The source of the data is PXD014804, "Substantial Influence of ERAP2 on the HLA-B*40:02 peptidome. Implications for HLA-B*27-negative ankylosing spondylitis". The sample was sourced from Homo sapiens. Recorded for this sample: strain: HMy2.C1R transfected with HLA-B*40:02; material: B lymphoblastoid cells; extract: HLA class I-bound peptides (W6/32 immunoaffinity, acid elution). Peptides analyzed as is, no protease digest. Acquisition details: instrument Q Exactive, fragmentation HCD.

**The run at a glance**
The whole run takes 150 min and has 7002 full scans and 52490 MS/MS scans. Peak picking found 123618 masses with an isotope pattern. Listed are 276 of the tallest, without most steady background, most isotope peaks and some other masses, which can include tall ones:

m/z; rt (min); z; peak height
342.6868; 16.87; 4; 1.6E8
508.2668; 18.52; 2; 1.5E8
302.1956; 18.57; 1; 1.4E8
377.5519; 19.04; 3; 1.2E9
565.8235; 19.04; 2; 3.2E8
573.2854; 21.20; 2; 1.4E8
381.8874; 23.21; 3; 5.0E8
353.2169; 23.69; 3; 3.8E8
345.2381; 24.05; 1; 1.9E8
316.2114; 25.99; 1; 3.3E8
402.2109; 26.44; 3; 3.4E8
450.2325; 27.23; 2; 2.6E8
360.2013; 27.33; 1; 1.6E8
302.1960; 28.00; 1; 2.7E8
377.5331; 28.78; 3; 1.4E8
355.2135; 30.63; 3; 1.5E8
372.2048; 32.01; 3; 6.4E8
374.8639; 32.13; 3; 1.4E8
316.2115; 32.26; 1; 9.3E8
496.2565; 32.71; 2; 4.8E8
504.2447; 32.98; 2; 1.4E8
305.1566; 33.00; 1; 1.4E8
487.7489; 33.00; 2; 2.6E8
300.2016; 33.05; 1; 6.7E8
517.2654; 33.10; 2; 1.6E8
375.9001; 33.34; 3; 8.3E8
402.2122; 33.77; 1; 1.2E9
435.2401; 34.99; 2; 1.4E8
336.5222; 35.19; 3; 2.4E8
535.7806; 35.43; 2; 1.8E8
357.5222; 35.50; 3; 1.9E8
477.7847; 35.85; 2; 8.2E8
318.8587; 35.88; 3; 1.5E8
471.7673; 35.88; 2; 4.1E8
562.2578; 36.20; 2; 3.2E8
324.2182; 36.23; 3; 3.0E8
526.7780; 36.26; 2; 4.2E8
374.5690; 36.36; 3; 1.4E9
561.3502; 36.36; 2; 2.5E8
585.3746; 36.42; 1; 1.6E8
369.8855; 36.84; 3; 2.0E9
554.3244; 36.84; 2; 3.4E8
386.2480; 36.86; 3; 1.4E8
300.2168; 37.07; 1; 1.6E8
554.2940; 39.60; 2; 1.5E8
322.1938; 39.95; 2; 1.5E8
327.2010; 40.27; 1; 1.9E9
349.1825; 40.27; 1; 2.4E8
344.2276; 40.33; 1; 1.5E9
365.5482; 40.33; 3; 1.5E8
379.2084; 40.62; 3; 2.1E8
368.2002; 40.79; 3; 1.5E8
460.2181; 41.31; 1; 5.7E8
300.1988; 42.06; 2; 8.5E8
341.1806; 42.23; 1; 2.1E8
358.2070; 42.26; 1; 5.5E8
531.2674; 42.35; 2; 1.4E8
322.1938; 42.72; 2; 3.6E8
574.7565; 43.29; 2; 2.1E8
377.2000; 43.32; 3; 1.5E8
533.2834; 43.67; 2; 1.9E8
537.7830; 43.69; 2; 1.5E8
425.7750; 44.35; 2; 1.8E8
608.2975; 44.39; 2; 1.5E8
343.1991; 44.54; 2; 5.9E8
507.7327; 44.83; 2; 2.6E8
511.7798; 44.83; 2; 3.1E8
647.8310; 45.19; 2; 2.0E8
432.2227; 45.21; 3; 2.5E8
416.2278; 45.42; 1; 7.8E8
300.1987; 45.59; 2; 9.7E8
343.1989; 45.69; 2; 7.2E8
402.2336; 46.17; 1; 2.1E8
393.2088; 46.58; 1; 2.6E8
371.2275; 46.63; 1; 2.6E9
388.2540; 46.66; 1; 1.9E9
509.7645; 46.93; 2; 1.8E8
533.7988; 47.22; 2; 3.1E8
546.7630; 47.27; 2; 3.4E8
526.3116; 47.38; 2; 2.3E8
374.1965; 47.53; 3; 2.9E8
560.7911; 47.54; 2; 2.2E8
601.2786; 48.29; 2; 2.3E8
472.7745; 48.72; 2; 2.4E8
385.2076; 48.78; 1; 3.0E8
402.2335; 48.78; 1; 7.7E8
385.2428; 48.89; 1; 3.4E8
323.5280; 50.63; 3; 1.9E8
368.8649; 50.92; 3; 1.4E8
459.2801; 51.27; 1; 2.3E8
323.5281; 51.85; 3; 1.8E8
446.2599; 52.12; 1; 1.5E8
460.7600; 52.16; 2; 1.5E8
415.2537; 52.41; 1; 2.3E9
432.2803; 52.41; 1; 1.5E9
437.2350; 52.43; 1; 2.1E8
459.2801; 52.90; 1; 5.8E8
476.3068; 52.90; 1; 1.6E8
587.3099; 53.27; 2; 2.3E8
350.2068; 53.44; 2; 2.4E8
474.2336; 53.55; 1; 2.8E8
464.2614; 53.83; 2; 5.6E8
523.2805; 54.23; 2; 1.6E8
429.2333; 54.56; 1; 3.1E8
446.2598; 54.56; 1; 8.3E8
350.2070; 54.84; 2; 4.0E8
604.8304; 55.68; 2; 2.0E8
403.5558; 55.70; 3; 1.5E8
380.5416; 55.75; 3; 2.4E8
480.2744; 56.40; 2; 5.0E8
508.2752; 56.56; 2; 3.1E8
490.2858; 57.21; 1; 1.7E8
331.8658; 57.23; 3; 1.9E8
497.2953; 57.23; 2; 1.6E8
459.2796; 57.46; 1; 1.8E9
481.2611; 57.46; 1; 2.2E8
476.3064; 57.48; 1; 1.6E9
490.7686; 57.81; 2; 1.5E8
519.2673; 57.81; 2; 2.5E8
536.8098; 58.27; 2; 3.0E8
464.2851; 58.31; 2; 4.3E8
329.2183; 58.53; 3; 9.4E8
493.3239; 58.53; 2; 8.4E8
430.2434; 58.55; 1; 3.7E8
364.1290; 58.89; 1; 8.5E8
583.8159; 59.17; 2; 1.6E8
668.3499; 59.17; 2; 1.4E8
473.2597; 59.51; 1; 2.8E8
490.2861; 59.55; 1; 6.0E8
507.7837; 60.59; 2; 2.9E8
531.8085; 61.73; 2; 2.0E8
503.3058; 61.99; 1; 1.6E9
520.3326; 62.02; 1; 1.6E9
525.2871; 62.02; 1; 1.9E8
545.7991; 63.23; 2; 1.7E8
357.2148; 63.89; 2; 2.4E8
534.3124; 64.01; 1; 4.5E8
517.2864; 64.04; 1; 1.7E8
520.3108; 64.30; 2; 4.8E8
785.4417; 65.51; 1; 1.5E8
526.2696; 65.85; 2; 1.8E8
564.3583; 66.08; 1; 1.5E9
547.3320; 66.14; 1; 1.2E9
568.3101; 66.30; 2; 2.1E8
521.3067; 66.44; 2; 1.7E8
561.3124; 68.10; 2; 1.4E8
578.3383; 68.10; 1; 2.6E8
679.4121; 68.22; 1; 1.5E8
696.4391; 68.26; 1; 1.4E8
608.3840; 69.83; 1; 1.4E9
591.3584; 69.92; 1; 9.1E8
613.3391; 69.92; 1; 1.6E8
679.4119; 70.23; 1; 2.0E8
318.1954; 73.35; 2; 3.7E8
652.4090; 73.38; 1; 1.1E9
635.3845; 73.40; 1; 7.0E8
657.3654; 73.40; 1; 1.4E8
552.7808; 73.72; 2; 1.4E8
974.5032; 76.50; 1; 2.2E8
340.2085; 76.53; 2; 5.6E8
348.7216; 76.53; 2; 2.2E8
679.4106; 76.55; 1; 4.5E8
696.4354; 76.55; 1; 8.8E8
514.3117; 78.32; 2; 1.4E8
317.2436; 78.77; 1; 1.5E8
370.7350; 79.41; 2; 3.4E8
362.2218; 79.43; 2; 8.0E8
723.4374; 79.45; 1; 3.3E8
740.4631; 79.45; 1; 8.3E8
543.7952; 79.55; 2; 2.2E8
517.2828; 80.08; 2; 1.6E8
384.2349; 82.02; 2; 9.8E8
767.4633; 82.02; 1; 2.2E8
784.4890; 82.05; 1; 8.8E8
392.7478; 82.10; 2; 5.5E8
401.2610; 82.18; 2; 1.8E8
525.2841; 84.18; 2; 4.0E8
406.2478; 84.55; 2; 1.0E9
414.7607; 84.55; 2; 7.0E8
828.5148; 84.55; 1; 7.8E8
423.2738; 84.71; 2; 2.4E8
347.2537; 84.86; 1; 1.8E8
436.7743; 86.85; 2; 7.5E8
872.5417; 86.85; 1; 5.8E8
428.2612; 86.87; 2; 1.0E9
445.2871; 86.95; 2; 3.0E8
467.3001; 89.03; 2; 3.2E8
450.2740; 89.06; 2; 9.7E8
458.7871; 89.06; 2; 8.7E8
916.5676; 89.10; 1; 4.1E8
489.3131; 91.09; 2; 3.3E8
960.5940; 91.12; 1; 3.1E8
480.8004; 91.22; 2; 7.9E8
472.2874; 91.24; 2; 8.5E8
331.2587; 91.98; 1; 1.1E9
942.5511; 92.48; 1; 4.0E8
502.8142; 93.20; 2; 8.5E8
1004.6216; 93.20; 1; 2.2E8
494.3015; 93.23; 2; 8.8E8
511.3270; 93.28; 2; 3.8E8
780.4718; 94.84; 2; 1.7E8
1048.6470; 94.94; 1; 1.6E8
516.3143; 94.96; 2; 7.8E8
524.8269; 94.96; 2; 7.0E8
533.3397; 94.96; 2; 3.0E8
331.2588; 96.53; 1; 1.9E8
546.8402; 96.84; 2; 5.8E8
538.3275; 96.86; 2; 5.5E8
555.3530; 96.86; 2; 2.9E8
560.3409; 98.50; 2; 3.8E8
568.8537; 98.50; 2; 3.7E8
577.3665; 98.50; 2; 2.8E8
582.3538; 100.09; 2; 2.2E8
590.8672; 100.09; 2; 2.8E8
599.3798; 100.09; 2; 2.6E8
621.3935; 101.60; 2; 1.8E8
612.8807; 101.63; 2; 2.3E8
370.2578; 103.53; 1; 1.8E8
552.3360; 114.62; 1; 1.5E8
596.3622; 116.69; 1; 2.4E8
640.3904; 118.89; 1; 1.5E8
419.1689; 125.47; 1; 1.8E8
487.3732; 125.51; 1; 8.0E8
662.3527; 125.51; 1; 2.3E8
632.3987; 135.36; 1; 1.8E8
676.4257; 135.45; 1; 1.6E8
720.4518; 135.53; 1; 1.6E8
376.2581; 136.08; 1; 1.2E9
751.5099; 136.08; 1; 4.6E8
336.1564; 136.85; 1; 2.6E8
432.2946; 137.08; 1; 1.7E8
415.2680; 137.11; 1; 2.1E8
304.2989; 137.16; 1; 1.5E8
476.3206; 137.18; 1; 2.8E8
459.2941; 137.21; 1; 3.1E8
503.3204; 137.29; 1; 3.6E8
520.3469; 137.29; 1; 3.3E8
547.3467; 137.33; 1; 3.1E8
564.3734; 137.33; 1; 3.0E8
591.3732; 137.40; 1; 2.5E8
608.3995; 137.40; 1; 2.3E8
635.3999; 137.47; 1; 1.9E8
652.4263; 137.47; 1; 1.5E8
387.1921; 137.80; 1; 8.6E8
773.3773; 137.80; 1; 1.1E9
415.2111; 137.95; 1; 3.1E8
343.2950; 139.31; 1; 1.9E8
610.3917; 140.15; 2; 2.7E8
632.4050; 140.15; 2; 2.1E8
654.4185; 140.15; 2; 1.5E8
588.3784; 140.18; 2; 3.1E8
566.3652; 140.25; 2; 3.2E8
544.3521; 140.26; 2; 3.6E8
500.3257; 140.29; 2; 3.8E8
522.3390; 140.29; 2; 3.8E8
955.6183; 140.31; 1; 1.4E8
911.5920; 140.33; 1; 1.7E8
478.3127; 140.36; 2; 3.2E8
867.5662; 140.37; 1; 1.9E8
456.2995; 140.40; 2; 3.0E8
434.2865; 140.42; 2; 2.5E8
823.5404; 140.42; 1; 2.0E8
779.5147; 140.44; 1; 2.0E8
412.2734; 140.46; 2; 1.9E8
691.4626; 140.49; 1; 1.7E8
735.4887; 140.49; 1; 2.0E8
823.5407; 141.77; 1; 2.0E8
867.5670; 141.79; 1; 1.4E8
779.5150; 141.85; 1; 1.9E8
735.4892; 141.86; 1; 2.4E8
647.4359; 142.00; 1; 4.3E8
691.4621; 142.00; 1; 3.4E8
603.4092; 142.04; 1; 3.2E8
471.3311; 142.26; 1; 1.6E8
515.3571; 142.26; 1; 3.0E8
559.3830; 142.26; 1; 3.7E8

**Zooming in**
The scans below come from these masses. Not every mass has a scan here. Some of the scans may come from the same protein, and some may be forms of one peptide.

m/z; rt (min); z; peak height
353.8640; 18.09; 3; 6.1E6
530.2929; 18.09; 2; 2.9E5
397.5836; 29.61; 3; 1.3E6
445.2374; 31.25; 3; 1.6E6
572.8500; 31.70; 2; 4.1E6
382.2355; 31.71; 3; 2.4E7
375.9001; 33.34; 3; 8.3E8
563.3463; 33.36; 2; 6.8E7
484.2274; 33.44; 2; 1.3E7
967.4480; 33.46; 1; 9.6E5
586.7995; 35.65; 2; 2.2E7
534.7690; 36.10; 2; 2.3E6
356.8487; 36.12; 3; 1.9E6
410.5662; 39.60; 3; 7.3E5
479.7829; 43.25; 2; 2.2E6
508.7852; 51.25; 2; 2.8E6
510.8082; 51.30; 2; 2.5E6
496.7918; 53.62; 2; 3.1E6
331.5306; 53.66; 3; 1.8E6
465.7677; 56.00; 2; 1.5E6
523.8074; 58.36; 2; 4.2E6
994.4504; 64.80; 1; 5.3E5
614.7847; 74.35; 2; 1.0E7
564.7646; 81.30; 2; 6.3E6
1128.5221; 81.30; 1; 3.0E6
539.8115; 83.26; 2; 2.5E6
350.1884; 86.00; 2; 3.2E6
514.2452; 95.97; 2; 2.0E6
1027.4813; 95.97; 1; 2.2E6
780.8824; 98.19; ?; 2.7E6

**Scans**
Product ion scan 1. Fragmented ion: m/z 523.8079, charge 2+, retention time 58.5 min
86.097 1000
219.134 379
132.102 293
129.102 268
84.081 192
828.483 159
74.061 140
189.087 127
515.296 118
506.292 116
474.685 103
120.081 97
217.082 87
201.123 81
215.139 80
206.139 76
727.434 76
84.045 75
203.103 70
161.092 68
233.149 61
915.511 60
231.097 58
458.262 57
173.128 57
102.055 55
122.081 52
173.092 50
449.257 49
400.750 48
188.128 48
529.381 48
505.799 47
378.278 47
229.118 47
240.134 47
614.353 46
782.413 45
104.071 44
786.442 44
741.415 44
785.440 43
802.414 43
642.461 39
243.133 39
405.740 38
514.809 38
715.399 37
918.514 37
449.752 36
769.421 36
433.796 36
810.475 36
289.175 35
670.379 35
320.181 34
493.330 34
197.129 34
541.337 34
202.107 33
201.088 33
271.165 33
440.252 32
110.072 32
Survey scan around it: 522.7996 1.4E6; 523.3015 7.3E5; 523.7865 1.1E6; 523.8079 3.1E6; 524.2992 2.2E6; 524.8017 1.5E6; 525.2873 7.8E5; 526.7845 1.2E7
Peptide matches:
1. KEKIDLTSL 99%
From: Schlafen family member 5 (SLFN5, Q08AF3)
Peak annotations:
| m/z | ion |
|---|---|
| 86.097 | imm(L/I) |
| 219.134 | y2 |
| 132.102 | y1 |
| 84.081 | imm(K-NH3) |
| 828.483 | b7 |
| 74.061 | imm(T) |
| 189.087 | internal TS |
| 515.296 | parent-NH3++ |
| 201.123 | y2-H2O |
| 215.139 | internal LT |
| 727.434 | b6 |
| 84.045 | imm(E-H2O) |
| 161.092 | internal TS-CO |
| 915.511 | b8 |
| 458.262 | b8++ |
| 102.055 | imm(E) |
| 449.257 | b8-H2O++ |
| 229.118 | internal ID |
| 240.134 | b2-H2O |
| 614.353 | b5 |
| 405.740 | b7-H2O++ |
| 918.514 | y8 |
| 449.752 | b8-NH3++ |
| 810.475 | b7-H2O |
| 320.181 | y3 |
| 197.129 | internal LT-H2O |

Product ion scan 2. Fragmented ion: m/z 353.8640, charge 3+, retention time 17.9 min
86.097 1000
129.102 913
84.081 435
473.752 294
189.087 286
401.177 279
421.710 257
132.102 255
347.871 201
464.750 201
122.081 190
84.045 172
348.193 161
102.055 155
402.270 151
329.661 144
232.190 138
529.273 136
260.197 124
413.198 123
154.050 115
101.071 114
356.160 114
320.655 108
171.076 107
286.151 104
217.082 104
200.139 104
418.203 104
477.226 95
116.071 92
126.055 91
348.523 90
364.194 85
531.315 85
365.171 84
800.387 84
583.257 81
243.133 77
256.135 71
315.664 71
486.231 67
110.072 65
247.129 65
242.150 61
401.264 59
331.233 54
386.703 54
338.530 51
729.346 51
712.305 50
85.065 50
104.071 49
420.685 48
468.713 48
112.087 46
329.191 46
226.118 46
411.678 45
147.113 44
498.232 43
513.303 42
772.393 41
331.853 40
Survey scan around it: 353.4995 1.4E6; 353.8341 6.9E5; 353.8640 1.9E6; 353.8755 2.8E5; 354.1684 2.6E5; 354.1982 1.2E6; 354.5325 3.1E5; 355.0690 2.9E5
Peptide matches:
1. REDKEAAKL 99%
From: Multiple myeloma tumor-associated protein 2 (MMTAG2, Q9BU76)
Peak annotations:
| m/z | ion |
|---|---|
| 86.097 | imm(L/I) |
| 84.081 | imm(K-NH3) |
| 401.177 | b3 |
| 132.102 | y1 |
| 464.750 | b8++ |
| 84.045 | imm(E-H2O) |
| 348.193 | parent-NH3+++ |
| 102.055 | imm(E) |
| 402.270 | y4 |
| 329.661 | b5++ |
| 529.273 | b4 |
| 260.197 | y2 |
| 320.655 | b5-H2O++ |
| 286.151 | b2 |
| 531.315 | y5 |
| 800.387 | b7 |
| 256.135 | b4-H2O++ |
| 331.233 | y3 |
| 729.346 | b6 |
| 112.087 | imm(R-NH3) |
| 513.303 | y5-H2O |
| 772.393 | a7 |

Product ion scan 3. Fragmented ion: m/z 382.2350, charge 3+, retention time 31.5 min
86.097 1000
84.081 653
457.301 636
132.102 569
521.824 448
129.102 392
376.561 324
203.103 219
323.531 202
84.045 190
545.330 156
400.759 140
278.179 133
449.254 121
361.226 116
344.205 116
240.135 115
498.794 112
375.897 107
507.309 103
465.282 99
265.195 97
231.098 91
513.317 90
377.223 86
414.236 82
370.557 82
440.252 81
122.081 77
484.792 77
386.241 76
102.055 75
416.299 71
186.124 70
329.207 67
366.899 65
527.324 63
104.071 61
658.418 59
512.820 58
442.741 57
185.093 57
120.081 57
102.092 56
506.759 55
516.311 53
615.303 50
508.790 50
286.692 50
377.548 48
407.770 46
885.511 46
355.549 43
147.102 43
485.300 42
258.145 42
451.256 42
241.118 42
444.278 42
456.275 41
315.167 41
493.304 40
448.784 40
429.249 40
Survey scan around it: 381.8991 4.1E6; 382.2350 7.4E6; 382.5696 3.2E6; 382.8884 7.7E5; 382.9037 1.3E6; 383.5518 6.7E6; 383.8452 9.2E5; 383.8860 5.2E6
Peptide matches:
1. KEKTLGKEVL 99%
From: Gamma-taxilin (TXLNG, Q9NUQ3)
Peak annotations:
| m/z | ion |
|---|---|
| 86.097 | imm(L/I) |
| 84.081 | imm(K-NH3) |
| 132.102 | y1 |
| 376.561 | parent-NH3+++ |
| 84.045 | imm(E-H2O) |
| 545.330 | y5 |
| 449.254 | b8-NH3++ |
| 240.135 | b2-H2O |
| 498.794 | b9-NH3++ |
| 507.309 | b9++ |
| 414.236 | internal GKEV |
| 386.241 | b3 |
| 102.055 | imm(E) |
| 329.207 | b6++ |
| 527.324 | y5-H2O |
| 658.418 | y6 |
| 258.145 | b2 |
| 241.118 | b2-NH3 |
| 444.278 | y8++ |
| 315.167 | internal GKE |

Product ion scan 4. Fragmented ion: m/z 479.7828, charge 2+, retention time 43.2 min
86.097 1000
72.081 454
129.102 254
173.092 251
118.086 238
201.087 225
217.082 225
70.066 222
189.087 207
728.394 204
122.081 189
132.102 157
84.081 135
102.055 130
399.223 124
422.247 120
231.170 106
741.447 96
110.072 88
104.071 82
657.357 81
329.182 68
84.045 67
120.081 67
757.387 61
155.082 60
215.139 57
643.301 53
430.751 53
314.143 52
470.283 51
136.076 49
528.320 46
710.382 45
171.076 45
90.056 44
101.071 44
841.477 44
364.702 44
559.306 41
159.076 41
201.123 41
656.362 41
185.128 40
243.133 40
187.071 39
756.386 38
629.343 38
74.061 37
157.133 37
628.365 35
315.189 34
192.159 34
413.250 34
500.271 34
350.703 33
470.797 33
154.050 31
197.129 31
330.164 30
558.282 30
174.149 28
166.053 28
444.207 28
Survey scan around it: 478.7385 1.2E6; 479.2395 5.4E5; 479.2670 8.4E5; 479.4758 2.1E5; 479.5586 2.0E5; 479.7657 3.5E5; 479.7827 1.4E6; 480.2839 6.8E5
Peptide matches:
1. AEKTQVAIV 60%
2. ASKLQEALV 35%
Another sequence also explains some of the peaks.
From: Exportin-5 (XPO5, Q9HAV4), if the peptide is right
Peak annotations (first sequence):
| m/z | ion |
|---|---|
| 86.097 | imm(L/I) |
| 72.081 | imm(V) |
| 173.092 | a2 |
| 118.086 | y1 |
| 201.087 | b2 |
| 728.394 | b7 |
| 84.081 | imm(K-NH3) |
| 102.055 | imm(E) |
| 231.170 | y2 |
| 741.447 | y7-NH3 |
| 657.357 | b6 |
| 329.182 | b3 |
| 84.045 | imm(E-H2O) |
| 710.382 | b7-H2O |
| 101.071 | imm(Q) |
| 841.477 | b8 |
| 364.702 | b7++ |
| 185.128 | internal AI |
| 74.061 | imm(T) |
| 157.133 | internal AI-CO |
| 558.282 | b5 |
Another precursor seems to contribute: SELKTPPSV (2+, m/z 479.27): b2 217.082, b3 330.164, y4 399.223, y5 500.271, b5 559.306, y6 628.365, b6 656.362

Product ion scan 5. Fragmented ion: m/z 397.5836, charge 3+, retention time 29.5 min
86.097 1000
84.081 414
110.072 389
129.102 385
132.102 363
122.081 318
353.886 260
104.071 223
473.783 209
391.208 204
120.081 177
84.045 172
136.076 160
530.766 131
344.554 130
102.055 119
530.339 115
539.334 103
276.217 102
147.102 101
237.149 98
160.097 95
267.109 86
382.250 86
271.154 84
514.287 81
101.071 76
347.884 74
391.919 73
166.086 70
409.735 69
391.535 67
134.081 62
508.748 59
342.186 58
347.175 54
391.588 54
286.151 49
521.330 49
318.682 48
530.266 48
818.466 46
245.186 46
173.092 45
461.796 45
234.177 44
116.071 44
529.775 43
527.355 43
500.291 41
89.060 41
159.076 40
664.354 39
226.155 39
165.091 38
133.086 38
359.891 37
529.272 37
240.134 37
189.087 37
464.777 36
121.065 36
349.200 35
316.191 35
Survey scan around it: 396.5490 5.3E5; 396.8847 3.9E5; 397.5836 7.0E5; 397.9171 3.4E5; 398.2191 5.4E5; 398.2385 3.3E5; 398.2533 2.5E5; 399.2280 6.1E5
Peptide matches:
1. HEARVPKKIL 65%
2. KKLSVMMKLL 5%
Another sequence also explains some of the peaks.
From: Retinal rod rhodopsin-sensitive cGMP 3',5'-cyclic phosphodiesterase subunit delta (PDE6D, O43924), if the peptide is right
Peak annotations (first sequence):
| m/z | ion |
|---|---|
| 86.097 | imm(L/I) |
| 84.081 | imm(K-NH3) |
| 110.072 | imm(H) |
| 132.102 | y1 |
| 473.783 | b8++ |
| 84.045 | imm(E-H2O) |
| 102.055 | imm(E) |
| 267.109 | b2 |
| 409.735 | b7++ |
| 818.466 | b7 |
| 245.186 | y2 |
| 464.777 | b8-H2O++ |

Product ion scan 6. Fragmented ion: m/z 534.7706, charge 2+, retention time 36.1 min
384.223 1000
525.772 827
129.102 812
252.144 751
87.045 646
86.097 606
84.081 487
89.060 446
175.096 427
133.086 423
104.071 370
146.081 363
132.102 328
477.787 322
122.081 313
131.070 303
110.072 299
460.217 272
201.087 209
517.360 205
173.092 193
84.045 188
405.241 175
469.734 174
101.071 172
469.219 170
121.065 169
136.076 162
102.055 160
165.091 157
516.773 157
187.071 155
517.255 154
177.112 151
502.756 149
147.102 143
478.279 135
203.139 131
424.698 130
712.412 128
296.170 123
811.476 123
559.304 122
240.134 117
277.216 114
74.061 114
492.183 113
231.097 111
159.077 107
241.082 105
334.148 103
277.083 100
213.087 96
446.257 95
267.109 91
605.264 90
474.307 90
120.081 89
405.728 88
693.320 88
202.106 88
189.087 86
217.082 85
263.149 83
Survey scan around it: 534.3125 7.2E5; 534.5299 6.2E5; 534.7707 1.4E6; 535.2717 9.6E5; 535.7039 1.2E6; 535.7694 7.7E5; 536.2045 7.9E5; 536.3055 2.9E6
Peptide matches:
1. EENHIKDAL 95%
From: Exportin-5 (XPO5, Q9HAV4)
Peak annotations:
| m/z | ion |
|---|---|
| 525.772 | parent-H2O++ |
| 86.097 | imm(L/I) |
| 84.081 | imm(K-NH3) |
| 132.102 | y1 |
| 110.072 | imm(H) |
| 460.217 | b8-H2O++ |
| 84.045 | imm(E-H2O) |
| 469.219 | b8++ |
| 102.055 | a1 |
| 203.139 | y2 |
| 424.698 | b7-H2O++ |
| 492.183 | b4-H2O |
| 231.097 | a2 |
| 241.082 | b2-H2O |
| 446.257 | y4 |
| 605.264 | b5-H2O |
| 405.728 | y7++ |

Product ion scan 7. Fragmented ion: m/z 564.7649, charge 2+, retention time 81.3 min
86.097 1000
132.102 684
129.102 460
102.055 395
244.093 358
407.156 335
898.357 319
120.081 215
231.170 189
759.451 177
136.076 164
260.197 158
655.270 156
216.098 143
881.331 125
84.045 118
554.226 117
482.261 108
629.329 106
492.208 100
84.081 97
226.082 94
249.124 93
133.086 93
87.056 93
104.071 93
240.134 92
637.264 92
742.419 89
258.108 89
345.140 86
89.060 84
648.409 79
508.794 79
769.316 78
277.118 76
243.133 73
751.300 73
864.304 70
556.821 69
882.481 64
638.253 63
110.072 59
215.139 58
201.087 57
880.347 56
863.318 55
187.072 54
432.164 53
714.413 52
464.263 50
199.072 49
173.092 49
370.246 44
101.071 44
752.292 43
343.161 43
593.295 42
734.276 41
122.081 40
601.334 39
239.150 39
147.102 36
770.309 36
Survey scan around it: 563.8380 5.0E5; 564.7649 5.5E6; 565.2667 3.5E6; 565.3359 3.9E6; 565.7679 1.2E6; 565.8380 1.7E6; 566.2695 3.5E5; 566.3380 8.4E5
Peptide matches:
1. NEYFTNEVL 99%
From: Nucleosome assembly protein 1-like 1 (NAP1L1, P55209)
Peak annotations:
| m/z | ion |
|---|---|
| 86.097 | imm(L/I) |
| 132.102 | y1 |
| 102.055 | imm(E) |
| 244.093 | b2 |
| 407.156 | b3 |
| 898.357 | b7 |
| 120.081 | imm(F) |
| 231.170 | y2 |
| 136.076 | imm(Y) |
| 655.270 | b5 |
| 216.098 | a2 |
| 881.331 | b7-NH3 |
| 84.045 | imm(E-H2O) |
| 554.226 | b4 |
| 492.208 | internal FTNE |
| 226.082 | b2-H2O |
| 249.124 | internal FT |
| 87.056 | a1 |
| 637.264 | b5-H2O |
| 345.140 | internal TNE |
| 769.316 | b6 |
| 751.300 | b6-H2O |
| 880.347 | b7-H2O |
| 752.292 | b6-NH3 |
| 343.161 | internal NEV |

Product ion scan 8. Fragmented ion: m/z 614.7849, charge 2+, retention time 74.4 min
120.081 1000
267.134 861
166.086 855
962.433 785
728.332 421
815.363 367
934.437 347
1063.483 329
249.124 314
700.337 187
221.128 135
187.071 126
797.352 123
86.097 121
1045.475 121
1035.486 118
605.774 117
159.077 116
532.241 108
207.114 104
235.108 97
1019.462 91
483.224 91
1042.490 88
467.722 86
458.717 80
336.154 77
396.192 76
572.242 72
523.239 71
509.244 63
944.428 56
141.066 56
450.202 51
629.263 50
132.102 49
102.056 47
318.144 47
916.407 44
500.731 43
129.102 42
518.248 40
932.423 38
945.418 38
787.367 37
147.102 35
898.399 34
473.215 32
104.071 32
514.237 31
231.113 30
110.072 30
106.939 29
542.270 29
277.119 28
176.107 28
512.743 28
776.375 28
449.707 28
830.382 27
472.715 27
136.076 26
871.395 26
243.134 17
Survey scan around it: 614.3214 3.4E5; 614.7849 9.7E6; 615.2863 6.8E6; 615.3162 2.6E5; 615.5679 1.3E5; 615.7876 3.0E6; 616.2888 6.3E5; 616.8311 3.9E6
Peptide matches:
1. GENDRGVSFTF 99%
From: Serine/threonine-protein phosphatase PP1-alpha catalytic subunit (PPP1CA, P62136) (or a close relative)
Peak annotations:
| m/z | ion |
|---|---|
| 120.081 | imm(F) |
| 267.134 | y2 |
| 166.086 | y1 |
| 962.433 | b9 |
| 728.332 | b7 |
| 815.363 | b8 |
| 934.437 | a9 |
| 1063.483 | b10 |
| 249.124 | y2-H2O |
| 700.337 | a7 |
| 187.071 | b2 |
| 797.352 | b8-H2O |
| 1045.475 | b10-H2O |
| 1035.486 | a10 |
| 605.774 | parent-H2O++ |
| 159.077 | a2 |
| 532.241 | b10++ |
| 207.114 | internal SF-CO |
| 235.108 | internal SF |
| 483.224 | y4-H2O |
| 1042.490 | y9 |
| 336.154 | internal SFT |
| 396.192 | y3-H2O |
| 572.242 | b5 |
| 523.239 | b10-H2O++ |
| 944.428 | b9-H2O |
| 629.263 | b6 |
| 102.056 | imm(E) |
| 318.144 | internal SFT-H2O |
| 787.367 | a8 |
| 512.743 | y9-H2O++ |
| 472.715 | b9-H2O++ |

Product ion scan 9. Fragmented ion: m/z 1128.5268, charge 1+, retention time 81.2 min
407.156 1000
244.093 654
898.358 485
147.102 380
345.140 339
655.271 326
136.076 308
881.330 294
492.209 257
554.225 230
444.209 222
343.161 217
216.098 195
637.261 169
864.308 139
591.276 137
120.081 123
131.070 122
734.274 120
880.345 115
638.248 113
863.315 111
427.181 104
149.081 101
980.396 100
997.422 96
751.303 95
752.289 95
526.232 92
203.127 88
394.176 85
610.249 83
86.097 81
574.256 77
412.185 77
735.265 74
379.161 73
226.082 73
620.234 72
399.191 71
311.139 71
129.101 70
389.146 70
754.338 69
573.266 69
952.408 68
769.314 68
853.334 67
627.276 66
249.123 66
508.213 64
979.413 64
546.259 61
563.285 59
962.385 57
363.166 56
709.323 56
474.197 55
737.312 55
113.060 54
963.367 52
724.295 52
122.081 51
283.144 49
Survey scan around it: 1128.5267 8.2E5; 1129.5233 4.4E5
The same neutral mass as scan 7, in a different charge state and at about the same time. The peaks in common include scan 7's b2, b3, b4, b5, b6 and b7.
Peptide matches:
1. NEYFTNEVL 99%
From: Nucleosome assembly protein 1-like 1 (NAP1L1, P55209)
Peak annotations:
| m/z | ion |
|---|---|
| 407.156 | b3 |
| 244.093 | b2 |
| 898.358 | b7 |
| 345.140 | internal TNE |
| 655.271 | b5 |
| 136.076 | imm(Y) |
| 881.330 | b7-NH3 |
| 492.209 | internal FTNE |
| 554.225 | b4 |
| 444.209 | internal TNEV |
| 343.161 | internal NEV |
| 216.098 | a2 |
| 637.261 | b5-H2O |
| 120.081 | imm(F) |
| 880.345 | b7-H2O |
| 638.248 | b5-NH3 |
| 980.396 | b8-NH3 |
| 997.422 | b8 |
| 751.303 | b6-H2O |
| 752.289 | b6-NH3 |
| 526.232 | a4 |
| 394.176 | internal YFT-H2O |
| 86.097 | imm(L/I) |
| 412.185 | internal YFT |
| 379.161 | a3 |
| 311.139 | internal YF |
| 769.314 | b6 |
| 627.276 | a5 |
| 249.123 | internal FT |
| 979.413 | b8-H2O |
| 363.166 | internal FTN |
| 283.144 | internal YF-CO |

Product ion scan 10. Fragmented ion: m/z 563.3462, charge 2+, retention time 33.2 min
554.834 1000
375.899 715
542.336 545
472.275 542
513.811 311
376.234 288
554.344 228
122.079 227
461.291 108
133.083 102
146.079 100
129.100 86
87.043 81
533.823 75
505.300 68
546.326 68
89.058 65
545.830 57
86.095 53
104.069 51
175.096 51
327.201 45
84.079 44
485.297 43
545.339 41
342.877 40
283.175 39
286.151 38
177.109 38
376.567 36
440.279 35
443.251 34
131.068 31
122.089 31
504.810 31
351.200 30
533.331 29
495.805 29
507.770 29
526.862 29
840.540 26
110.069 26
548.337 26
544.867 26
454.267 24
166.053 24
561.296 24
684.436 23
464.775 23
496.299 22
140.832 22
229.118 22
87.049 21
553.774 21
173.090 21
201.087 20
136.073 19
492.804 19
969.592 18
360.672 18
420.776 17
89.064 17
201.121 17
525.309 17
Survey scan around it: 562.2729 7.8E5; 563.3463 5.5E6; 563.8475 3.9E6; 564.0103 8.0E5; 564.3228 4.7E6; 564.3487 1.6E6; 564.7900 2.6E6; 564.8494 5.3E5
Peptide matches:
1. RERIIPRSV 95%
From: Nucleosome assembly protein 1-like 1 (NAP1L1, P55209)
Peak annotations:
| m/z | ion |
|---|---|
| 554.834 | parent-NH3++ |
| 554.344 | parent-H2O++ |
| 461.291 | b7++ |
| 86.095 | imm(L/I) |
| 485.297 | y8++ |
| 286.151 | b2 |
| 504.810 | b8++ |
| 495.805 | b8-H2O++ |
| 840.540 | y7 |
| 684.436 | y6 |
| 496.299 | b8-NH3++ |
| 969.592 | y8 |
| 420.776 | y7++ |

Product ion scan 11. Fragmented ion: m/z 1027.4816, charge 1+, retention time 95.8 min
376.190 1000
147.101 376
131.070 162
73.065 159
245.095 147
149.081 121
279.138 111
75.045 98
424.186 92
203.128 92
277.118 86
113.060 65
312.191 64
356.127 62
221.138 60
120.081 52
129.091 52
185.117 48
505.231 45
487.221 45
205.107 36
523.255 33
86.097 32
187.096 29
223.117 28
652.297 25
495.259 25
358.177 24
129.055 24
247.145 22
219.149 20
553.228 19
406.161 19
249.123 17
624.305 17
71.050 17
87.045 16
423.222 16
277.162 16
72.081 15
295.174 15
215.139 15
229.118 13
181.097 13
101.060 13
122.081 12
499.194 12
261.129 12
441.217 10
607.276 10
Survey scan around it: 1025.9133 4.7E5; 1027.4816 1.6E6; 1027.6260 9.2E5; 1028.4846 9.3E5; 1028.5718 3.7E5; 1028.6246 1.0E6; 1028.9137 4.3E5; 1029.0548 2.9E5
Peptide matches:
1. FEFVEPM[Oxidation]L 99%
From: Rho GTPase-activating protein 10 (ARHGAP10, A1A4S6)
Peak annotations:
| m/z | ion |
|---|---|
| 376.190 | y3 |
| 245.095 | internal PM[Oxidation] |
| 279.138 | y2 |
| 424.186 | b3 |
| 277.118 | b2 |
| 312.191 | y3-CH4SO |
| 120.081 | imm(F) |
| 505.231 | y4 |
| 487.221 | y4-H2O |
| 523.255 | b4 |
| 86.097 | imm(L/I) |
| 652.297 | b5 |
| 495.259 | a4 |
| 358.177 | y3-H2O |
| 247.145 | internal FV |
| 219.149 | internal FV-CO |
| 249.123 | a2 |
| 624.305 | a5 |
| 72.081 | imm(V) |
| 215.139 | y2-CH4SO |
| 229.118 | internal VE |

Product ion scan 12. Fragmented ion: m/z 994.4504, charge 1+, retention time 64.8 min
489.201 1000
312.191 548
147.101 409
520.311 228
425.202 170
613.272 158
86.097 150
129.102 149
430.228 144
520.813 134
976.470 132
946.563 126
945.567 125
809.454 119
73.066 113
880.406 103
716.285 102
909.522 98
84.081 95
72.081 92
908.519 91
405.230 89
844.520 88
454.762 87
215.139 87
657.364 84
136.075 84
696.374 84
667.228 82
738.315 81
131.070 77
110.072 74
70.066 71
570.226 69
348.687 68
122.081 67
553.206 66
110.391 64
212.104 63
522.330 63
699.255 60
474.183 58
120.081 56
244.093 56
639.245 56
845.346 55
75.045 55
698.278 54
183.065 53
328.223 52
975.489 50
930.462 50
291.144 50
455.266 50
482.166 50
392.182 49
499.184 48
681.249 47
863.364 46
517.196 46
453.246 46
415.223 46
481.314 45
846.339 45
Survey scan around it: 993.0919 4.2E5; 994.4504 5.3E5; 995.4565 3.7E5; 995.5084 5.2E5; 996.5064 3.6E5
Peptide matches:
1. SENGEQAFL 90%
From: UBX domain-containing protein 11 (UBXN11, Q5T124)
Peak annotations:
| m/z | ion |
|---|---|
| 86.097 | imm(L/I) |
| 716.285 | b7 |
| 699.255 | b7-NH3 |
| 120.081 | imm(F) |
| 845.346 | b8-H2O |
| 698.278 | b7-H2O |
| 499.184 | b5-H2O |
| 863.364 | b8 |
| 517.196 | b5 |
| 846.339 | b8-NH3 |

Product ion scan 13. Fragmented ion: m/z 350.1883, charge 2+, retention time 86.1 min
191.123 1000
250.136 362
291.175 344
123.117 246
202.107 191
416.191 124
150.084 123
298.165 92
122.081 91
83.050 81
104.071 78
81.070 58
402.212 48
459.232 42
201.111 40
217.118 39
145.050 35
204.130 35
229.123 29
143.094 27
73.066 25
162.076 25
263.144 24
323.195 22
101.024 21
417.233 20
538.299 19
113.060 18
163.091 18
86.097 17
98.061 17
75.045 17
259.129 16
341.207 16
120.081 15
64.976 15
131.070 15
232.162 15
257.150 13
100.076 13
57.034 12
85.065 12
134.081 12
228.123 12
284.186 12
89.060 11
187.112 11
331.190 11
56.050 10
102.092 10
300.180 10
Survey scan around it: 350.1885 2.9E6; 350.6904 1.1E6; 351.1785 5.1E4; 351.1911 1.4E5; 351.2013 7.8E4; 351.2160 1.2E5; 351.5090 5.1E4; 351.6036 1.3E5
Peptide matches: no peptide assigned

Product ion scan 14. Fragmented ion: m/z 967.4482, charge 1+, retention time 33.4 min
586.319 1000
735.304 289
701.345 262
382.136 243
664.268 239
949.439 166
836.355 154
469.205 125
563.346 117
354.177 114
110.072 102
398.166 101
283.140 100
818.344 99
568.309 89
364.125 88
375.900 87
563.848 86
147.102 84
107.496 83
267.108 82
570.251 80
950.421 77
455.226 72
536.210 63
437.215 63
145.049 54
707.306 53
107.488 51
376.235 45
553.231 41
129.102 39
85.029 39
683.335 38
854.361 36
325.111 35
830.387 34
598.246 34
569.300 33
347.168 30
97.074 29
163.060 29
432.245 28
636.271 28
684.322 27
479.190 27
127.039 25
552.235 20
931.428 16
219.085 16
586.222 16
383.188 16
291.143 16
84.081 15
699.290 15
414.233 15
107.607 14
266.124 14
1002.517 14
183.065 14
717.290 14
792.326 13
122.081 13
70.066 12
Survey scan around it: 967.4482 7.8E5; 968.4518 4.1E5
Peptide matches:
1. HEDPGQATL 99%
From: Chromodomain-helicase-DNA-binding protein 6 (CHD6, Q8TD26)
Peak annotations:
| m/z | ion |
|---|---|
| 586.319 | y6 |
| 735.304 | b7 |
| 701.345 | y7 |
| 382.136 | b3 |
| 664.268 | b6 |
| 949.439 | parent-H2O |
| 836.355 | b8 |
| 354.177 | internal PGQA |
| 110.072 | imm(H) |
| 398.166 | internal DPGQ |
| 283.140 | internal PGQ |
| 818.344 | b8-H2O |
| 568.309 | y6-H2O |
| 267.108 | b2 |
| 950.421 | parent-NH3 |
| 455.226 | internal PGQAT |
| 536.210 | b5 |
| 707.306 | a7 |
| 683.335 | y7-H2O |
| 830.387 | y8 |
| 432.245 | y4 |
| 636.271 | a6 |
| 684.322 | y7-NH3 |
| 479.190 | b4 |
| 414.233 | y4-H2O |
| 717.290 | b7-H2O |
| 70.066 | imm(P) |

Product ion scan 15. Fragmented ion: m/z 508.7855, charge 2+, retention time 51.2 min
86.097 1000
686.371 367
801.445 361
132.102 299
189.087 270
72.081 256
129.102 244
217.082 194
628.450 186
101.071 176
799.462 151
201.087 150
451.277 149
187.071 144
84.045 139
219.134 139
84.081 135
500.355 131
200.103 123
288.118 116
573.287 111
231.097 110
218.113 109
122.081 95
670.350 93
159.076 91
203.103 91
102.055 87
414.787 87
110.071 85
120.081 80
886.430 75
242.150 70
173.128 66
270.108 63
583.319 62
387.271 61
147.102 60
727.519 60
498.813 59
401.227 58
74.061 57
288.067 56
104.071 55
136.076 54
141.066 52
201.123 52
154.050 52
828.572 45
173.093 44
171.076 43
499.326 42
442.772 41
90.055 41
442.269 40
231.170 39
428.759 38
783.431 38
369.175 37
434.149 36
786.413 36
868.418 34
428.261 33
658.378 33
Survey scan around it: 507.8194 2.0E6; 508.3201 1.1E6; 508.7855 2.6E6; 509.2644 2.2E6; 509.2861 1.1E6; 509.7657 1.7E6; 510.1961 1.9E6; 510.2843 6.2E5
Peptide matches:
1. KESEVLLQA 95%
From: Centriolin (CNTRL, Q7Z7A1)
Peak annotations:
| m/z | ion |
|---|---|
| 86.097 | imm(L/I) |
| 686.371 | b6 |
| 72.081 | imm(V) |
| 101.071 | imm(Q) |
| 799.462 | b7 |
| 201.087 | y2-NH3 |
| 84.045 | imm(E-H2O) |
| 84.081 | imm(K-NH3) |
| 200.103 | y2-H2O |
| 573.287 | b5 |
| 218.113 | y2 |
| 102.055 | imm(E) |
| 90.055 | y1 |
| 658.378 | a6 |
Another precursor seems to contribute: GETVKIVRI (2+, m/z 507.82): y1 132.102, b2 187.071, b3 288.118, y3 387.271, y4 500.355, y5 628.450, y6 727.519, y7 828.572

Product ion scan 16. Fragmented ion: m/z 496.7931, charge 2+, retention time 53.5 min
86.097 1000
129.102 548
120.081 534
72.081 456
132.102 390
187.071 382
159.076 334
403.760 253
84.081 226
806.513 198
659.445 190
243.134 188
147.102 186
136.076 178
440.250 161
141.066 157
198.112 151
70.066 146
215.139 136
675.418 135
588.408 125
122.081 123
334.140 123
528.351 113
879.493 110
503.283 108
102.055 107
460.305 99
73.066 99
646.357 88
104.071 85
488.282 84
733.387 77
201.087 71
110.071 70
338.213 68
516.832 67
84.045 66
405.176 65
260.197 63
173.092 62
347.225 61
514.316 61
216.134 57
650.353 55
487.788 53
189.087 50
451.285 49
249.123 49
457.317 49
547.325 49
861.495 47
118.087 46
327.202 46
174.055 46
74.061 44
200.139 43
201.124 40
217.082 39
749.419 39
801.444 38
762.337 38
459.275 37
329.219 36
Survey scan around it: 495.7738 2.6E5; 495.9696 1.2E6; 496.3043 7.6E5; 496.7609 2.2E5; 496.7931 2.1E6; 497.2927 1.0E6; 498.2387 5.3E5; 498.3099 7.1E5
Peptide matches:
1. GEFAKLSKI 99%
From: Structural maintenance of chromosomes protein 5 (SMC5, Q8IY18)
Peak annotations:
| m/z | ion |
|---|---|
| 86.097 | imm(L/I) |
| 120.081 | imm(F) |
| 132.102 | y1 |
| 187.071 | b2 |
| 159.076 | a2 |
| 403.760 | y7++ |
| 84.081 | imm(K-NH3) |
| 806.513 | y7 |
| 659.445 | y6 |
| 588.408 | y5 |
| 334.140 | b3 |
| 102.055 | imm(E) |
| 646.357 | b6 |
| 488.282 | parent-NH3++ |
| 733.387 | b7 |
| 84.045 | imm(E-H2O) |
| 405.176 | b4 |
| 260.197 | y2 |
| 347.225 | y3 |
| 216.134 | internal SK |
| 487.788 | parent-H2O++ |
| 200.139 | internal AK |
| 201.124 | internal LS |
| 459.275 | y8-H2O++ |
| 329.219 | y3-H2O |

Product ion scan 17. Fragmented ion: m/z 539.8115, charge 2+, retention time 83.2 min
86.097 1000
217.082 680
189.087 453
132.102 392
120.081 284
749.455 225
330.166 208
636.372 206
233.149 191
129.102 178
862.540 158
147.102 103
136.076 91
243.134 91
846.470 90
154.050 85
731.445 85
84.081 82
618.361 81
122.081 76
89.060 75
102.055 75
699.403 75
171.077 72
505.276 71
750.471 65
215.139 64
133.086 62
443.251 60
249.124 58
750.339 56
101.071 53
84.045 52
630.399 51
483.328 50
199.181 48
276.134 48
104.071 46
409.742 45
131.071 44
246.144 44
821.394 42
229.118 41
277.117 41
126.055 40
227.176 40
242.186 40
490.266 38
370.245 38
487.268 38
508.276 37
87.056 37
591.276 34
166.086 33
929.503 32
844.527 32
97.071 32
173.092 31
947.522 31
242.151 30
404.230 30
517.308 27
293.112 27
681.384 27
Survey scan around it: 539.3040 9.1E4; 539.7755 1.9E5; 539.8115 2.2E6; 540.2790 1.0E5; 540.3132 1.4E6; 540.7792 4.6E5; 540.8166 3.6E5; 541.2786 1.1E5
Peptide matches:
1. SEILKQFTL 99%
From: NFX1-type zinc finger-containing protein 1 (ZNFX1, Q9P2E3)
Peak annotations:
| m/z | ion |
|---|---|
| 86.097 | imm(L/I) |
| 217.082 | b2 |
| 189.087 | a2 |
| 132.102 | y1 |
| 120.081 | imm(F) |
| 749.455 | y6 |
| 330.166 | b3 |
| 636.372 | y5 |
| 233.149 | y2 |
| 862.540 | y7 |
| 243.134 | internal EI |
| 846.470 | b7 |
| 731.445 | y6-H2O |
| 84.081 | imm(K-NH3) |
| 618.361 | y5-H2O |
| 102.055 | imm(E) |
| 699.403 | b6 |
| 505.276 | internal KQFT |
| 215.139 | y2-H2O |
| 443.251 | b4 |
| 249.124 | internal FT |
| 101.071 | imm(Q) |
| 84.045 | imm(E-H2O) |
| 483.328 | internal ILKQ |
| 199.181 | internal IL-CO |
| 276.134 | internal QF |
| 227.176 | internal IL |
| 242.186 | internal LK |
| 490.266 | y4-H2O |
| 370.245 | internal LKQ |
| 508.276 | y4 |
| 929.503 | b8-H2O |
| 844.527 | y7-H2O |
| 947.522 | b8 |
| 404.230 | internal KQF |

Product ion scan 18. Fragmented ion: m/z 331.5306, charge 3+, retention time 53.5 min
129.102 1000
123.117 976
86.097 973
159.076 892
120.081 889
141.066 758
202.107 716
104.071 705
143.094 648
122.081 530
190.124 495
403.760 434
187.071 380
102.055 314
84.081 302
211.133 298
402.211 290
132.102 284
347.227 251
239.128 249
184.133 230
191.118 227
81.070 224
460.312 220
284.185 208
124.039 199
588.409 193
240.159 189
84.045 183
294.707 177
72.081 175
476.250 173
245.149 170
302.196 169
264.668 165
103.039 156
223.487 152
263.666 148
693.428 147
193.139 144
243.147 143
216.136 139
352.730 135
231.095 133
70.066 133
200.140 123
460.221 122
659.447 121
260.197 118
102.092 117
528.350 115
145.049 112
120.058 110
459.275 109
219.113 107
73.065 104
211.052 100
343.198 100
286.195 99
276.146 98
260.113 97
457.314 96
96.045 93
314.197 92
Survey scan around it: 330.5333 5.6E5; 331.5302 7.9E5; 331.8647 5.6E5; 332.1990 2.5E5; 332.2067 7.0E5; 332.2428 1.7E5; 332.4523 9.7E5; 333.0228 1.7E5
Same neutral mass as scan 16, in a different charge state and at about the same time. Shared peaks include scan 16's b2, y1, y2, y3, y5, y6 and y7++.
Peptide matches:
1. GEFAKLSKI 99%
From: Structural maintenance of chromosomes protein 5 (SMC5, Q8IY18)
Peak annotations:
| m/z | ion |
|---|---|
| 86.097 | imm(L/I) |
| 159.076 | a2 |
| 120.081 | imm(F) |
| 403.760 | y7++ |
| 187.071 | b2 |
| 102.055 | imm(E) |
| 84.081 | imm(K-NH3) |
| 132.102 | y1 |
| 347.227 | y3 |
| 460.312 | y4 |
| 588.409 | y5 |
| 84.045 | imm(E-H2O) |
| 294.707 | y5++ |
| 476.250 | internal EFAK |
| 659.447 | y6 |
| 260.197 | y2 |
| 459.275 | y8-H2O++ |
| 286.195 | y5-NH3++ |
| 457.314 | internal KLSK |

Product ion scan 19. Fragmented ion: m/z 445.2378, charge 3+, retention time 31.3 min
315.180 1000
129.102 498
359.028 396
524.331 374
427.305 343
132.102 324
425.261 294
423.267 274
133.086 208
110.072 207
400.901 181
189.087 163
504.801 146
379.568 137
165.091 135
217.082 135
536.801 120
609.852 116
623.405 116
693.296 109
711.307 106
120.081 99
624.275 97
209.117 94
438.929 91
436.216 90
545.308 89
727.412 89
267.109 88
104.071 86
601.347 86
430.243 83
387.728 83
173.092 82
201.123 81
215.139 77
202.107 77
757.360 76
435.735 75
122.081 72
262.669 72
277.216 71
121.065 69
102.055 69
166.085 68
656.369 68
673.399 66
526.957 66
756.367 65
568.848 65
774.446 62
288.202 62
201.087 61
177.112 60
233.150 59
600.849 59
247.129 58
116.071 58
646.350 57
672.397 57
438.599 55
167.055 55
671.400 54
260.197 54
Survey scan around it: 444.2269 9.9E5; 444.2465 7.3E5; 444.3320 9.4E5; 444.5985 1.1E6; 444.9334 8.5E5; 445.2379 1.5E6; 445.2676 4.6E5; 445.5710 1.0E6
Peptide matches:
1. HEVSNGSVVHRL 99%
From: Zinc finger MYM-type protein 3 (ZMYM3, Q14202)
Peak annotations:
| m/z | ion |
|---|---|
| 524.331 | y4 |
| 132.102 | y1 |
| 425.261 | y3 |
| 110.072 | imm(H) |
| 623.405 | y5 |
| 693.296 | b7-H2O |
| 711.307 | b7 |
| 624.275 | b6 |
| 267.109 | b2 |
| 262.669 | y4++ |
| 102.055 | imm(E) |
| 288.202 | y2 |

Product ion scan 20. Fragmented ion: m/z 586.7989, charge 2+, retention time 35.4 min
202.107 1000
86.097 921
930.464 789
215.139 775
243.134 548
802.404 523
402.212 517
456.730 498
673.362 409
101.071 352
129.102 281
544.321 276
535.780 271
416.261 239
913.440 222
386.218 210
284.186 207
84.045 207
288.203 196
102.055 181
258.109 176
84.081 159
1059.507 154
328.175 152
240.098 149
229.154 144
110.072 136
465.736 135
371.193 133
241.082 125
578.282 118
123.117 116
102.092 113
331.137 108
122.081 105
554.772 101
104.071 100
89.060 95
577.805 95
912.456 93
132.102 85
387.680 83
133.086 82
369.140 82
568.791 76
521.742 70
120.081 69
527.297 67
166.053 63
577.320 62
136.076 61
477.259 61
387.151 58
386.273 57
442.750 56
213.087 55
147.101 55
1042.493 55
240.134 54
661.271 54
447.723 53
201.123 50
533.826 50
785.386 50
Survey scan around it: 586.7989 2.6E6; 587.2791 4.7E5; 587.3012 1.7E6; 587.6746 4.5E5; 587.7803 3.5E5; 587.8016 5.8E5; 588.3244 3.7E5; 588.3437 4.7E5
Peptide matches:
1. LEQEEQQRL 99%
From: Mitochondrial import inner membrane translocase subunit TIM50 (TIMM50, Q3ZCQ8)
Peak annotations:
| m/z | ion |
|---|---|
| 86.097 | imm(L/I) |
| 930.464 | y7 |
| 215.139 | a2 |
| 243.134 | b2 |
| 802.404 | y6 |
| 456.730 | y7-H2O++ |
| 673.362 | y5 |
| 101.071 | imm(Q) |
| 544.321 | y4 |
| 416.261 | y3 |
| 913.440 | y7-NH3 |
| 84.045 | imm(E-H2O) |
| 288.203 | y2 |
| 102.055 | imm(E) |
| 258.109 | internal EQ |
| 1059.507 | y8 |
| 240.098 | internal EQ-H2O |
| 465.736 | y7++ |
| 371.193 | b3 |
| 578.282 | parent-NH3++ |
| 912.456 | y7-H2O |
| 132.102 | y1 |
| 369.140 | internal EQE-H2O |
| 521.742 | y8-NH3++ |
| 527.297 | y4-NH3 |
| 387.151 | internal EQE |
| 785.386 | y6-NH3 |

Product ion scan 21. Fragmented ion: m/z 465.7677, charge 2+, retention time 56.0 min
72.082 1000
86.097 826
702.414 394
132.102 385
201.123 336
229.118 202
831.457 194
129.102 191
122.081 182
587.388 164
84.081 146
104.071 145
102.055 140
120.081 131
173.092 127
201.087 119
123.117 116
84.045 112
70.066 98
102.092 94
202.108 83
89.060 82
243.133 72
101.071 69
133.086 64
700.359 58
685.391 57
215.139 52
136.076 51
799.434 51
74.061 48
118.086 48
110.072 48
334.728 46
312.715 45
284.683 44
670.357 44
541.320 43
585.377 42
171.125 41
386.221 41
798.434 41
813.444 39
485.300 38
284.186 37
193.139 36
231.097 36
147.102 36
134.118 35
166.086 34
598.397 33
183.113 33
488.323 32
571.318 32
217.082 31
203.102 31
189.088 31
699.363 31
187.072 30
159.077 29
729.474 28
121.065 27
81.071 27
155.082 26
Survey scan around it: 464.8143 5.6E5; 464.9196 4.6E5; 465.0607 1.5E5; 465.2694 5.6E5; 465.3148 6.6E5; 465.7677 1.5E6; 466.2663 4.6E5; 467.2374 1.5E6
Peptide matches:
1. VEDVRTVL 99%
From: Mitochondrial import inner membrane translocase subunit TIM50 (TIMM50, Q3ZCQ8)
Peak annotations:
| m/z | ion |
|---|---|
| 72.082 | imm(V) |
| 86.097 | imm(L/I) |
| 702.414 | y6 |
| 132.102 | y1 |
| 201.123 | a2 |
| 229.118 | b2 |
| 831.457 | y7 |
| 587.388 | y5 |
| 102.055 | imm(E) |
| 84.045 | imm(E-H2O) |
| 700.359 | b6 |
| 685.391 | y6-NH3 |
| 799.434 | b7 |
| 74.061 | imm(T) |
| 813.444 | y7-H2O |
| 488.323 | y4 |

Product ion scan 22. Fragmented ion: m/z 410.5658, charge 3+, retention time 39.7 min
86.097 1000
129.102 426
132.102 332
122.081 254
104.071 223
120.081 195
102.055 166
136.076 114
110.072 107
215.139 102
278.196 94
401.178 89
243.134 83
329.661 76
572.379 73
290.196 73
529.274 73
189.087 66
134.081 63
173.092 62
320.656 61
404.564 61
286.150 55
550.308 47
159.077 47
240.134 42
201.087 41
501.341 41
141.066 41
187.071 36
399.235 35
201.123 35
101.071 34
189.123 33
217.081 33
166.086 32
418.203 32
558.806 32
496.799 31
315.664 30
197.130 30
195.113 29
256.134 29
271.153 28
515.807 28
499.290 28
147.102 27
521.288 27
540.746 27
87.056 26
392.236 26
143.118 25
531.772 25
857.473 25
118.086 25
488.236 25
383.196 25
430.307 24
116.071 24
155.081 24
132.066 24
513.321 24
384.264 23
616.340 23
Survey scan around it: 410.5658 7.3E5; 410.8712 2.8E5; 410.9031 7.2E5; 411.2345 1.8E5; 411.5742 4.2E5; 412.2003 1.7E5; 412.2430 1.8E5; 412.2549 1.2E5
Relative to scan 2, this peptide measures about 170.11 Da heavier. Recurring here: that scan's b2, b3, b4, b5++ and y1. Moved by the same mass: scan 2's y2 to 430.307 (y4 here), y3 to 501.341 (y5 here), y4 to 572.379 (y6 here).
Peptide matches:
1. REDKEAAKLGL 99%
From: Multiple myeloma tumor-associated protein 2 (MMTAG2, Q9BU76)
Peak annotations:
| m/z | ion |
|---|---|
| 86.097 | imm(L/I) |
| 132.102 | y1 |
| 102.055 | imm(E) |
| 401.178 | b3 |
| 329.661 | b5++ |
| 572.379 | y6 |
| 529.274 | b4 |
| 320.656 | b5-H2O++ |
| 404.564 | parent-H2O+++ |
| 286.150 | b2 |
| 501.341 | y5 |
| 189.123 | y2 |
| 256.134 | b4-H2O++ |
| 521.288 | b9++ |
| 430.307 | y4 |

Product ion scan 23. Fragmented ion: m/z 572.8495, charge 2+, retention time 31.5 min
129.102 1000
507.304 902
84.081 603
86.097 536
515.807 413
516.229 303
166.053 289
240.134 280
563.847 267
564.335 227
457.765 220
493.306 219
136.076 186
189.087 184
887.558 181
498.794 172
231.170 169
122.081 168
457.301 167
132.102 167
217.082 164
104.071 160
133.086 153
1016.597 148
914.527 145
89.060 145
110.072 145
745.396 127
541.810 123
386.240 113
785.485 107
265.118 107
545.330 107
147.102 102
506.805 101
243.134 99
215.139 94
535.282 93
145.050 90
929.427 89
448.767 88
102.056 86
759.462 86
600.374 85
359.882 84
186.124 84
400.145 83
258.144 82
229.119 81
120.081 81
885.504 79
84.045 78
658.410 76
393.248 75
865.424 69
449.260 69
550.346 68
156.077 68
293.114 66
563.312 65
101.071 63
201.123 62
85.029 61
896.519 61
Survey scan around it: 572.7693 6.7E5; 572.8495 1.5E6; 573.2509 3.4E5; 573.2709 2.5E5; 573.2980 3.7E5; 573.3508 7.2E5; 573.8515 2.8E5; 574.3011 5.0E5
The same neutral mass as scan 3, at another charge and at about the same time. The peaks in common include scan 3's b2, b3, b9++, y1, y5 and y6.
Peptide matches:
1. KEKTLGKEVL 99%
From: Gamma-taxilin (TXLNG, Q9NUQ3)
Peak annotations:
| m/z | ion |
|---|---|
| 507.304 | b9++ |
| 84.081 | imm(K-NH3) |
| 86.097 | imm(L/I) |
| 240.134 | b2-H2O |
| 563.847 | parent-H2O++ |
| 564.335 | parent-NH3++ |
| 457.765 | b8++ |
| 887.558 | y8 |
| 498.794 | b9-NH3++ |
| 231.170 | y2 |
| 132.102 | y1 |
| 1016.597 | y9 |
| 914.527 | b8 |
| 386.240 | b3 |
| 785.485 | b7 |
| 545.330 | y5 |
| 215.139 | internal TL |
| 448.767 | b8-H2O++ |
| 102.056 | imm(E) |
| 759.462 | y7 |
| 600.374 | b5 |
| 186.124 | internal GK |
| 258.144 | b2 |
| 229.119 | internal EV |
| 84.045 | imm(E-H2O) |
| 658.410 | y6 |
| 393.248 | b7++ |
| 449.260 | b8-NH3++ |
| 201.123 | internal EV-CO |
| 896.519 | b8-H2O |

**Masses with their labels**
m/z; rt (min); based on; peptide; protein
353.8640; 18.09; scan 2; REDKEAAKL; MMTAG2
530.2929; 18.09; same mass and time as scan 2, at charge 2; REDKEAAKL; MMTAG2
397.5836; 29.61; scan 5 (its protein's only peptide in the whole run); HEARVPKKIL (uncertain); PDE6D, if the peptide is right (rests on one peptide)
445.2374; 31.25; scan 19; HEVSNGSVVHRL; ZMYM3
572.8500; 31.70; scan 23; KEKTLGKEVL; TXLNG
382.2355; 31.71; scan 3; KEKTLGKEVL; TXLNG
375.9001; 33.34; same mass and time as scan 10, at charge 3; RERIIPRSV; NAP1L1
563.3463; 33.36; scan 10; RERIIPRSV; NAP1L1
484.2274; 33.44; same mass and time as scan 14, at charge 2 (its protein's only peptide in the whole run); HEDPGQATL; CHD6 (rests on one peptide)
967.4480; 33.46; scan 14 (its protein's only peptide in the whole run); HEDPGQATL; CHD6 (rests on one peptide)
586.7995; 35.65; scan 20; LEQEEQQRL; TIMM50
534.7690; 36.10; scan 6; EENHIKDAL; XPO5
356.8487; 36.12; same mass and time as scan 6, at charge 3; EENHIKDAL; XPO5
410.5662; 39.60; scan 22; REDKEAAKLGL; MMTAG2
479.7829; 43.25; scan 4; AEKTQVAIV (uncertain); XPO5, if the peptide is right
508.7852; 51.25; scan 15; KESEVLLQA; CNTRL
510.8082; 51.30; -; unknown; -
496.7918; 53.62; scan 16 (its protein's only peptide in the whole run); GEFAKLSKI; SMC5 (rests on one peptide)
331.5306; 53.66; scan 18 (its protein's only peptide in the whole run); GEFAKLSKI; SMC5 (rests on one peptide)
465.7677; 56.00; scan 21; VEDVRTVL; TIMM50
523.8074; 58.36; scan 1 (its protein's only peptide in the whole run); KEKIDLTSL; SLFN5 (rests on one peptide)
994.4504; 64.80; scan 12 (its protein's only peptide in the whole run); SENGEQAFL; UBXN11 (rests on one peptide)
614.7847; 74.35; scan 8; GENDRGVSFTF; PPP1CA (or a close relative)
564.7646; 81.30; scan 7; NEYFTNEVL; NAP1L1
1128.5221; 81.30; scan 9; NEYFTNEVL; NAP1L1
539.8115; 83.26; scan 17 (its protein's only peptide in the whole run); SEILKQFTL; ZNFX1 (rests on one peptide)
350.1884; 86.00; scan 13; unknown; -
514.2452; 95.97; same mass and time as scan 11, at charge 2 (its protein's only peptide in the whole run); FEFVEPM[Oxidation]L; ARHGAP10 (rests on one peptide)
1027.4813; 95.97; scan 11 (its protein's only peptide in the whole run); FEFVEPM[Oxidation]L; ARHGAP10 (rests on one peptide)
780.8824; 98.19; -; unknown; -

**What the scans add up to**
- Scans 2 and 22: 2 peptides of Multiple myeloma tumor-associated protein 2 (MMTAG2, Q9BU76). These scans cover residues 135-145 of its 263 residues.
- Scans 7, 9 and 10: 2 peptides of Nucleosome assembly protein 1-like 1 (NAP1L1, P55209). These scans cover residues 221-229 and 331-339 of its 391 residues.
- Scans 20 and 21: 2 peptides of Mitochondrial import inner membrane translocase subunit TIM50 (TIMM50, Q3ZCQ8). These scans cover residues 291-298 and 318-326 of its 353 residues.